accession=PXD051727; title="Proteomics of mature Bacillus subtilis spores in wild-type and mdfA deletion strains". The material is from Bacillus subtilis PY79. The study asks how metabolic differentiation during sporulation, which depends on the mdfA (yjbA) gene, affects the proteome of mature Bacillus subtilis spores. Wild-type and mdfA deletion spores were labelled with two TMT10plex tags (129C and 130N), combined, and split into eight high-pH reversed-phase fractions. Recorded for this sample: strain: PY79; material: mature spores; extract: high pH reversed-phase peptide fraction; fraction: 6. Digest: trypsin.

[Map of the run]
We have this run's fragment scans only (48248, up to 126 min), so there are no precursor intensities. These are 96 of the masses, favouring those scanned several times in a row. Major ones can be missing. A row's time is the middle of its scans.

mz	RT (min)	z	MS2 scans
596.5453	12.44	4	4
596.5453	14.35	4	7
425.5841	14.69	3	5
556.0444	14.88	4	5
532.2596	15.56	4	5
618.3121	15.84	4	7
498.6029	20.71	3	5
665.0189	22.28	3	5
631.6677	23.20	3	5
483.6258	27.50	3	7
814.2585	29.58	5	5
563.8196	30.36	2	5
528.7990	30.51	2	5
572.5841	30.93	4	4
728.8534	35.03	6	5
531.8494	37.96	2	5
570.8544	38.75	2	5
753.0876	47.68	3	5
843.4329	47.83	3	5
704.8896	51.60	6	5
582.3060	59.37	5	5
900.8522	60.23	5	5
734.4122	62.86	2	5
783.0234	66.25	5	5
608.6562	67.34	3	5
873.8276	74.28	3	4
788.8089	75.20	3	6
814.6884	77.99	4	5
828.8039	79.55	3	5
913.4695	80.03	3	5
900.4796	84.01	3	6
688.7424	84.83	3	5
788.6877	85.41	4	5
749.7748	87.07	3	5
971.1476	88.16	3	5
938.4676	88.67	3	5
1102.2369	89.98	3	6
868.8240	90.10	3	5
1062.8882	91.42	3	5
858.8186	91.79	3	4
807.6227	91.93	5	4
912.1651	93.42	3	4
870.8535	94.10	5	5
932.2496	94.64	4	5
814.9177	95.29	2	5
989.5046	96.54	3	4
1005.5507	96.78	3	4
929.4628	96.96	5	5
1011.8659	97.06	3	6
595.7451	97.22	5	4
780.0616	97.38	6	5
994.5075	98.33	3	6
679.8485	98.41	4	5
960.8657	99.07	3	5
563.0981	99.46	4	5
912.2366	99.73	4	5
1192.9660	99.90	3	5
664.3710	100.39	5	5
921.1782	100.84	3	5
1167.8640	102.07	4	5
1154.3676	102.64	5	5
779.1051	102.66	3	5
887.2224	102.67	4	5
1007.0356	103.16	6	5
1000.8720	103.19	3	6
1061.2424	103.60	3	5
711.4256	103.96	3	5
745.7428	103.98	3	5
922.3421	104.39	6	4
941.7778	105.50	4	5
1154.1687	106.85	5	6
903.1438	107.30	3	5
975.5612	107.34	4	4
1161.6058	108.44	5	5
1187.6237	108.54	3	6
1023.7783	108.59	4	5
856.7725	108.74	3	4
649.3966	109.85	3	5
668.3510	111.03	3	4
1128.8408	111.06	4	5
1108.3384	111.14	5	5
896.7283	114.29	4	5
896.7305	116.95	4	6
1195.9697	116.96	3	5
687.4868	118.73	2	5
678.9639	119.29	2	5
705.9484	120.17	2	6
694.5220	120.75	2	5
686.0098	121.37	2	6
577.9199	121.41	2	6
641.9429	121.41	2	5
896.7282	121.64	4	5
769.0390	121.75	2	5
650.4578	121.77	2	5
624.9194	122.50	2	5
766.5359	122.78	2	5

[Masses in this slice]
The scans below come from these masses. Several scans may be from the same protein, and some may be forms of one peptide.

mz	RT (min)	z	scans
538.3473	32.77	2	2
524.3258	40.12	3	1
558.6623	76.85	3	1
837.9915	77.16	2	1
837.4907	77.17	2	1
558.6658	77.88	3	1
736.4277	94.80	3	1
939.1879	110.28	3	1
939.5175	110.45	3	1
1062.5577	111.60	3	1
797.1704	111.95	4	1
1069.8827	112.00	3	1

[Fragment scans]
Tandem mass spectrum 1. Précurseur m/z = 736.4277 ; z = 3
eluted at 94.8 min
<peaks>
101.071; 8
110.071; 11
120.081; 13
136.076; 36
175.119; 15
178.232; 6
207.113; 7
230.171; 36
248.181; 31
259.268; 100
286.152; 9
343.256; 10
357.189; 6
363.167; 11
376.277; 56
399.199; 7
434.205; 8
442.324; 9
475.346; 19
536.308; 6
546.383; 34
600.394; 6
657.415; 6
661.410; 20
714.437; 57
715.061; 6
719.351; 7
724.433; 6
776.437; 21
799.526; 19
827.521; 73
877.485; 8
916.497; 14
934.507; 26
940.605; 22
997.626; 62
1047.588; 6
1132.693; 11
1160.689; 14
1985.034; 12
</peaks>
Marked peaks: y(1) 376.28, y(2) 475.35, y(3) 546.38, y(4) 661.41, y(5) 776.44, y(6) 877.49, y(7) 934.51, y(8) 1047.59, b(1) 343.26, b(2) 442.32, b(4) 600.39, b(5) 657.42, b(6) 714.44, b(7) 827.52, b(8) 940.61, b(9) 997.63, b(10) 1160.69, y(7)-H2O 916.50, a(7) 799.53, a(10) 1132.69, imm(Y) 136.08, whole tag 230.17
Best hit: [TMT6plex]-LVGTGGLLGYLGTN[Deamidated]DAVK[TMT6plex]
Est. probability: 99%
Other possibilities: none in contention
Protein: Probable butyrate kinase (buk, P54532)

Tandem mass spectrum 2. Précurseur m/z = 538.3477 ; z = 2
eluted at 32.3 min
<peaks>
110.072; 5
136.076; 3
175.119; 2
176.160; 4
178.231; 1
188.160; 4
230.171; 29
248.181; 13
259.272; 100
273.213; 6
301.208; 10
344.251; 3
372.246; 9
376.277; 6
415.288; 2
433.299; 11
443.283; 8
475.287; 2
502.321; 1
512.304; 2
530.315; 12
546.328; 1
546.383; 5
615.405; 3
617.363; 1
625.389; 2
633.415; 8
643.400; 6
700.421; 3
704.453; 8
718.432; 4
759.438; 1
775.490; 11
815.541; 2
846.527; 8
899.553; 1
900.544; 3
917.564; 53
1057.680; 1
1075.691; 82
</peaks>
Marked peaks: y(1) 376.28, y(2) 433.30, y(3) 546.38, y(4) 633.42, y(5) 704.45, y(6) 775.49, b(1) 301.21, b(2) 372.25, b(3) 443.28, b(4) 530.32, b(5) 643.40, b(6) 700.42, y(4)-H2O 615.41, b(4)-H2O 512.30, b(5)-H2O 625.39, a(1) 273.21, a(2) 344.25, a(3) 415.29, a(4) 502.32, precursor 1075.69, whole tag 230.17
Best hit: [TMT6plex]-AAASLGK[TMT6plex]
Est. probability: 99%
Other possibilities: none in contention
Protein: Probable butyrate kinase (buk, P54532)

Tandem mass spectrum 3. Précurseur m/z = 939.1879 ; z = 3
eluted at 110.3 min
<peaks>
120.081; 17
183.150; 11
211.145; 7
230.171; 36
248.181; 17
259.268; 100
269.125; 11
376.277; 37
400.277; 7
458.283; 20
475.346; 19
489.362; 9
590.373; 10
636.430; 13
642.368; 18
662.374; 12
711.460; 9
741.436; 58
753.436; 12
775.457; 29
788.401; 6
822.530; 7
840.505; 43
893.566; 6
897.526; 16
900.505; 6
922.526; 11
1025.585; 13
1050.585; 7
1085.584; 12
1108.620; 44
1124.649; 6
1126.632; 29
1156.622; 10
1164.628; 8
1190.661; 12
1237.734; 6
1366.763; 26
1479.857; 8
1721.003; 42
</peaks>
Marked peaks: y(1) 376.28, y(2) 489.36, y(3) 636.43, y(5) 822.53, y(6) 893.57, b(2) 458.28, b(4) 662.37, b(5) 775.46, b(6) 922.53, b(7) 1050.59, b(8) 1164.63, imm(F) 120.08, whole tag 230.17
Best hit: [TMT6plex]-LN[Deamidated]GFIFQNVSLSENGAASVFIK[TMT6plex] via the M+1 peak
Est. probability: 85%
Other possibilities: [TMT6plex]-LN[Deamidated]GFIFQNVSLSEN[Deamidated]GAASVFIK[TMT6plex], probability 5%
Deamidation and a 13C precursor both add about 1 Da.
Protein: Bifunctional oligoribonuclease and PAP phosphatase NrnA (nrnA, O34600)

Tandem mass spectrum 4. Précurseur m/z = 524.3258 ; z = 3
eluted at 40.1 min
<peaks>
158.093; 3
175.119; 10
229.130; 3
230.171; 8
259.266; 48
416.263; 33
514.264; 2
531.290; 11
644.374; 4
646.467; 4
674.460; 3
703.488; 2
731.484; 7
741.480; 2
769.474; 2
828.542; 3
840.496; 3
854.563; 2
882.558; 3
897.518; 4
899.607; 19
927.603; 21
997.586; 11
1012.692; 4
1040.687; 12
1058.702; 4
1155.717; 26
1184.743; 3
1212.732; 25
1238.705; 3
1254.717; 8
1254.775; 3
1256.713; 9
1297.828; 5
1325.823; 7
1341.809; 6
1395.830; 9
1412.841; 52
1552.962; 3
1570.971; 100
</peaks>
Marked peaks: y(1) 175.12, y(4) 416.26, y(5) 531.29, y(6) 644.37, y(8) 840.50, y(9) 897.52, y(10) 1254.78, b(2) 674.46, b(3) 731.48, b(4) 828.54, b(5) 927.60, b(6) 1040.69, b(7) 1155.72, b(8) 1212.73, b(9) 1325.82, y(1)-NH3 158.09, y(2)-NH3 229.13, y(5)-NH3 514.26, a(2) 646.47, a(3) 703.49, a(5) 899.61, a(6) 1012.69, a(8) 1184.74, a(9) 1297.83, precursor 1570.97, whole tag 230.17
Best hit: [TMT6plex]-SK[TMT6plex]GPVIN[Deamidated]GLAR
Est. probability: 99%
Other possibilities: none in contention
Protein: Bifunctional oligoribonuclease and PAP phosphatase NrnA (nrnA, O34600)

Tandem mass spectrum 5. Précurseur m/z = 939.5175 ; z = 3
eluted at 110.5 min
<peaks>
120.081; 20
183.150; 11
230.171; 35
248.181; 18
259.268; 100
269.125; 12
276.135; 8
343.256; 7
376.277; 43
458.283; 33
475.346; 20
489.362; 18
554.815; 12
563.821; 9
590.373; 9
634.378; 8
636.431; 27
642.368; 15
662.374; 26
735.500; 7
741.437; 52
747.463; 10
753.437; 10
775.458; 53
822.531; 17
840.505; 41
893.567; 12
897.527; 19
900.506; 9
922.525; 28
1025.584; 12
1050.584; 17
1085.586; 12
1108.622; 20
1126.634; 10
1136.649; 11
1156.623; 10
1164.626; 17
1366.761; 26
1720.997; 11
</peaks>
Marked peaks: y(1) 376.28, y(2) 489.36, y(3) 636.43, y(4) 735.50, y(5) 822.53, y(6) 893.57, b(1) 343.26, b(2) 458.28, b(4) 662.37, b(5) 775.46, b(6) 922.53, b(7) 1050.58, b(8) 1164.63, a(4) 634.38, a(5) 747.46, imm(F) 120.08, whole tag 230.17
Best hit: [TMT6plex]-LN[Deamidated]GFIFQNVSLSENGAASVFIK[TMT6plex] via the M+2 peak
Est. probability: 90%
Other possibilities: none in contention
Protein: Bifunctional oligoribonuclease and PAP phosphatase NrnA (nrnA, O34600)

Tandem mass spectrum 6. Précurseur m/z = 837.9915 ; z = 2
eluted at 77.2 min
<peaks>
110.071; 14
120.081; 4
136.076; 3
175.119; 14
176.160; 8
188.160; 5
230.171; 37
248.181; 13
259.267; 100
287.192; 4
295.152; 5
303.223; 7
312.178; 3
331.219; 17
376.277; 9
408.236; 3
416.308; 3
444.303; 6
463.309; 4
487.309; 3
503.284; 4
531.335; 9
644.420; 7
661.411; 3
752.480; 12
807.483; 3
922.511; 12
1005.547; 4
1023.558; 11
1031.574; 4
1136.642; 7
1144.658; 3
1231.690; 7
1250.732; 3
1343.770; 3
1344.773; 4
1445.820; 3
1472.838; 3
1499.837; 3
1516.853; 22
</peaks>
Marked peaks: y(1) 175.12, y(2) 312.18, y(6) 752.48, y(11) 1343.77, b(1) 331.22, b(2) 444.30, b(3) 531.34, b(4) 644.42, b(5) 807.48, b(6) 922.51, b(7) 1023.56, b(8) 1136.64, y(2)-NH3 295.15, y(3)-NH3 408.24, b(7)-H2O 1005.55, a(1) 303.22, a(2) 416.31, imm(H) 110.07, imm(Y) 136.08, whole tag 230.17, y(11) iso1 1344.77
Best hit: [TMT6plex]-TISLYDTIILHR via the M+1 peak
Est. probability: 99%
Other possibilities: none in contention
Protein: Bifunctional oligoribonuclease and PAP phosphatase NrnA (nrnA, O34600)

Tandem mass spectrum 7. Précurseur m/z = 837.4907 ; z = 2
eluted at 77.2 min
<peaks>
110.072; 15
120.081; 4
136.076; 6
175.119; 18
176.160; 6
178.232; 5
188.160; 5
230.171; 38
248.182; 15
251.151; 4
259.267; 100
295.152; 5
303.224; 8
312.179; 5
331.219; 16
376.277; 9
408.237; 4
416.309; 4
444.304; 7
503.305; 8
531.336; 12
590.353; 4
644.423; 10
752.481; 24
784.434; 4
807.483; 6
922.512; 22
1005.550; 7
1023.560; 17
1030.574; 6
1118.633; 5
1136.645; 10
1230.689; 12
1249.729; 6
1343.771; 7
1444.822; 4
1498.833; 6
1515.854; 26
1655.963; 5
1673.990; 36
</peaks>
Marked peaks: y(1) 175.12, y(2) 312.18, y(6) 752.48, y(8) 1030.57, y(10) 1230.69, y(11) 1343.77, b(1) 331.22, b(2) 444.30, b(3) 531.34, b(4) 644.42, b(5) 807.48, b(6) 922.51, b(7) 1023.56, b(8) 1136.65, b(9) 1249.73, y(2)-NH3 295.15, y(3)-NH3 408.24, b(7)-H2O 1005.55, b(8)-H2O 1118.63, a(1) 303.22, a(2) 416.31, precursor 1673.99, int LH 251.15, imm(H) 110.07, imm(Y) 136.08, whole tag 230.17
Best hit: [TMT6plex]-TISLYDTIILHR
Est. probability: 99%
Other possibilities: none in contention
Protein: Bifunctional oligoribonuclease and PAP phosphatase NrnA (nrnA, O34600)

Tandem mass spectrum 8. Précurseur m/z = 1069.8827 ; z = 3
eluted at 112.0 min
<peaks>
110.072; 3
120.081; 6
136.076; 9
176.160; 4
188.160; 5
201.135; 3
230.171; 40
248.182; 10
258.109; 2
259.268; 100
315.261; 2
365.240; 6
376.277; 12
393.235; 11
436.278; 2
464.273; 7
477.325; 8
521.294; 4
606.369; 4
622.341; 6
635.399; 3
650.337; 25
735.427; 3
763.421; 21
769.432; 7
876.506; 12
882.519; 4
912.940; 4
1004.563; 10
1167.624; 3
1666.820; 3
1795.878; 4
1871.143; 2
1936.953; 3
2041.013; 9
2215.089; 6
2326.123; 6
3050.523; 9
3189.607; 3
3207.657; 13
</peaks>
Marked peaks: y(1) 376.28, y(2) 477.33, y(3) 606.37, y(4) 769.43, y(5) 882.52, y(15) 2041.01, b(1) 393.24, b(2) 464.27, b(3) 521.29, b(4) 650.34, b(5) 763.42, b(6) 876.51, b(7) 1004.56, b(8) 1167.62, b(15) 1936.95, b(18) 2326.12, a(1) 365.24, a(2) 436.28, a(4) 622.34, a(5) 735.43, precursor 3207.66, int AGE 258.11, imm(F) 120.08, imm(Y) 136.08, whole tag 230.17
Best hit: [TMT6plex]-YAGELIQYPFSSSELFNQLYETK[TMT6plex] + a sodium ion in place of a proton (+21.982 Da) (site open)
Est. probability: 90%
Other possibilities: none in contention
Protein: Bifunctional oligoribonuclease and PAP phosphatase NrnA (nrnA, O34600)

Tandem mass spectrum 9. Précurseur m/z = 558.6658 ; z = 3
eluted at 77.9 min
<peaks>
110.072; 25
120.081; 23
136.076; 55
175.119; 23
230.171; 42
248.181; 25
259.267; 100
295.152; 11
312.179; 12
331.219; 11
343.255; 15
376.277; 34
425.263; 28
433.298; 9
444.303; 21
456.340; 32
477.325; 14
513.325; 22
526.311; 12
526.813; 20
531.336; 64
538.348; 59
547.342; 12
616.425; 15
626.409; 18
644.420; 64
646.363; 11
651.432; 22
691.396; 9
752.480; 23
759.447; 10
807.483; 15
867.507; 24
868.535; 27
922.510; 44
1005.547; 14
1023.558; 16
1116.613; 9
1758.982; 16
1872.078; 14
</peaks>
The same neutral mass as scan 7, at another charge. Recurring here: that scan's b(3), b(4), b(5), b(6), b(7), y(1), y(2) and y(6).
Marked peaks: y(1) 175.12, y(2) 312.18, y(3) 425.26, y(4) 538.35, y(5) 651.43, y(6) 752.48, y(7) 867.51, b(1) 331.22, b(2) 444.30, b(3) 531.34, b(4) 644.42, b(5) 807.48, b(6) 922.51, b(7) 1023.56, y(2)-NH3 295.15, b(3)-H2O 513.33, b(4)-H2O 626.41, b(7)-H2O 1005.55, a(4) 616.43, imm(H) 110.07, imm(Y) 136.08, whole tag 230.17
Best hit: [TMT6plex]-TISLYDTIILHR
Est. probability: 99%
Other possibilities: none in contention
Protein: Bifunctional oligoribonuclease and PAP phosphatase NrnA (nrnA, O34600)

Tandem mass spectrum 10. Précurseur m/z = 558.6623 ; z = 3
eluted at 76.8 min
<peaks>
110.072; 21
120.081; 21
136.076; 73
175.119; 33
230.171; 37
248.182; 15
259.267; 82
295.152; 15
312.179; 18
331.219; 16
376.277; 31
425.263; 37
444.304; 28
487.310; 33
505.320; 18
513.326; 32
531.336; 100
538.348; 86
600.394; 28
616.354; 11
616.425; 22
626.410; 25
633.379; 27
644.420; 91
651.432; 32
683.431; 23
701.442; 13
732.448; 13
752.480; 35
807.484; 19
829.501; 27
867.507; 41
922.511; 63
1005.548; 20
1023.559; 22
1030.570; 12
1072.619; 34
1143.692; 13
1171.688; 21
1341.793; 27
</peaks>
Same neutral mass as scan 7, at another charge and at about the same time. Recurring here: that scan's b(4), b(5), b(6), b(7), y(1), y(2), y(6) and y(8).
Marked peaks: y(1) 175.12, y(2) 312.18, y(3) 425.26, y(4) 538.35, y(5) 651.43, y(6) 752.48, y(7) 867.51, y(8) 1030.57, b(1) 331.22, b(2) 444.30, b(3) 531.34, b(4) 644.42, b(5) 807.48, b(6) 922.51, b(7) 1023.56, y(2)-NH3 295.15, b(3)-H2O 513.33, b(4)-H2O 626.41, b(7)-H2O 1005.55, a(4) 616.43, imm(H) 110.07, imm(Y) 136.08, whole tag 230.17
Best hit: [TMT6plex]-TISLYDTIILHR
Est. probability: 99%
Other possibilities: none in contention
Protein: Bifunctional oligoribonuclease and PAP phosphatase NrnA (nrnA, O34600)

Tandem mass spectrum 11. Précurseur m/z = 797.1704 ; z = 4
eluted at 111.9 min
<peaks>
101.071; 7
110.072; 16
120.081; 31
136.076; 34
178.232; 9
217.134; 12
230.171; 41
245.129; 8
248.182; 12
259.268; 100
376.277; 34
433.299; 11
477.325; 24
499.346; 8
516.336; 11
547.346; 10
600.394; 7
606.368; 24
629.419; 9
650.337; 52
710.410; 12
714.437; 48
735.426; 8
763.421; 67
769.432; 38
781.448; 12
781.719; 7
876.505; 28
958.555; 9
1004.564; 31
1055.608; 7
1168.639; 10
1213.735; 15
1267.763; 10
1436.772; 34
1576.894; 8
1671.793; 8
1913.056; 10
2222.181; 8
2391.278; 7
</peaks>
Relative to scan 8, the neutral mass is about 21.97 Da lighter. Shared peaks include that scan's b(4), b(5), b(6), b(7), y(1), y(2), y(3) and y(4).
Marked peaks: y(1) 376.28, y(2) 477.33, y(3) 606.37, y(4) 769.43, b(4) 650.34, b(5) 763.42, b(6) 876.51, b(7) 1004.56, a(5) 735.43, int PF-CO 217.13, int PF 245.13, imm(Q) 101.07, imm(F) 120.08, imm(Y) 136.08, whole tag 230.17
Best hit: [TMT6plex]-YAGELIQYPFSSSELFNQLYETK[TMT6plex]
Est. probability: 90%
Other possibilities: none in contention
Protein: Bifunctional oligoribonuclease and PAP phosphatase NrnA (nrnA, O34600)

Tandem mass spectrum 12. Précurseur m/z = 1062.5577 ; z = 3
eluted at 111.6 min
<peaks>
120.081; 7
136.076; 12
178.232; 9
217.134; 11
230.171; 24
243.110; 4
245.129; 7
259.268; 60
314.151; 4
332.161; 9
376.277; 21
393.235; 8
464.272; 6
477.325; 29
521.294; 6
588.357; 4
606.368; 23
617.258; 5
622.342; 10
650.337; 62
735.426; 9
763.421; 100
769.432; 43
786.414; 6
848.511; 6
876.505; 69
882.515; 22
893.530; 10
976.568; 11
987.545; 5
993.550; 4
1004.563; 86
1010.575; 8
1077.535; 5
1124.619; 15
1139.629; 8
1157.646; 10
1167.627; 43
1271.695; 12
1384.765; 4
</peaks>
Same neutral mass as scan 11, in a different charge state and at about the same time. The peaks in common include that scan's b(4), b(5), b(6), b(7), y(1), y(2), y(3) and y(4).
Marked peaks: y(1) 376.28, y(2) 477.33, y(3) 606.37, y(4) 769.43, y(5) 882.52, y(6) 1010.58, y(7) 1124.62, y(8) 1271.70, y(9) 1384.77, b(1) 393.24, b(2) 464.27, b(3) 521.29, b(4) 650.34, b(5) 763.42, b(6) 876.51, b(7) 1004.56, b(8) 1167.63, y(3)-H2O 588.36, y(6)-NH3 993.55, b(7)-NH3 987.55, a(4) 622.34, a(5) 735.43, a(6) 848.51, a(7) 976.57, a(8) 1139.63, int PF-CO 217.13, int NQ 243.11, int PF 245.13, int PFS-H2O 314.15, int PFS 332.16, imm(F) 120.08, imm(Y) 136.08, whole tag 230.17
Best hit: [TMT6plex]-YAGELIQYPFSSSELFNQLYETK[TMT6plex]
Est. probability: 99%
Other possibilities: none in contention
Protein: Bifunctional oligoribonuclease and PAP phosphatase NrnA (nrnA, O34600)

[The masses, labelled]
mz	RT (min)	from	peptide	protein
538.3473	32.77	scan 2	[TMT6plex]-AAASLGK[TMT6plex]	buk
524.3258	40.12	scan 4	[TMT6plex]-SK[TMT6plex]GPVIN[Deamidated]GLAR	nrnA
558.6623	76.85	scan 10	[TMT6plex]-TISLYDTIILHR	nrnA
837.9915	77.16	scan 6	[TMT6plex]-TISLYDTIILHR via the M+1 peak	nrnA
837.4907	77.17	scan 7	[TMT6plex]-TISLYDTIILHR	nrnA
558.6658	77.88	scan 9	[TMT6plex]-TISLYDTIILHR	nrnA
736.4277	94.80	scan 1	[TMT6plex]-LVGTGGLLGYLGTN[Deamidated]DAVK[TMT6plex]	buk
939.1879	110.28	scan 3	[TMT6plex]-LN[Deamidated]GFIFQNVSLSENGAASVFIK[TMT6plex] via the M+1 peak	nrnA
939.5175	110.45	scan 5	[TMT6plex]-LN[Deamidated]GFIFQNVSLSENGAASVFIK[TMT6plex] via the M+2 peak	nrnA
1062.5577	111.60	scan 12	[TMT6plex]-YAGELIQYPFSSSELFNQLYETK[TMT6plex]	nrnA
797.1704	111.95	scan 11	[TMT6plex]-YAGELIQYPFSSSELFNQLYETK[TMT6plex]	nrnA
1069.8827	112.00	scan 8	[TMT6plex]-YAGELIQYPFSSSELFNQLYETK[TMT6plex] + a sodium ion in place of a proton (+21.982 Da) (site open)	nrnA

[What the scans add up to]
- Scans 1 and 2: 2 peptides of Probable butyrate kinase (buk, P54532). These scans cover residues 171-177 and 247-264 of its 363 residues.
- Scans 3, 4, 5, 6, 7, 8, 9, 10, 11 and 12: 4 peptides of Bifunctional oligoribonuclease and PAP phosphatase NrnA (nrnA, O34600). These scans cover residues 8-19, 172-194, 200-221 and 267-277 of its 313 residues.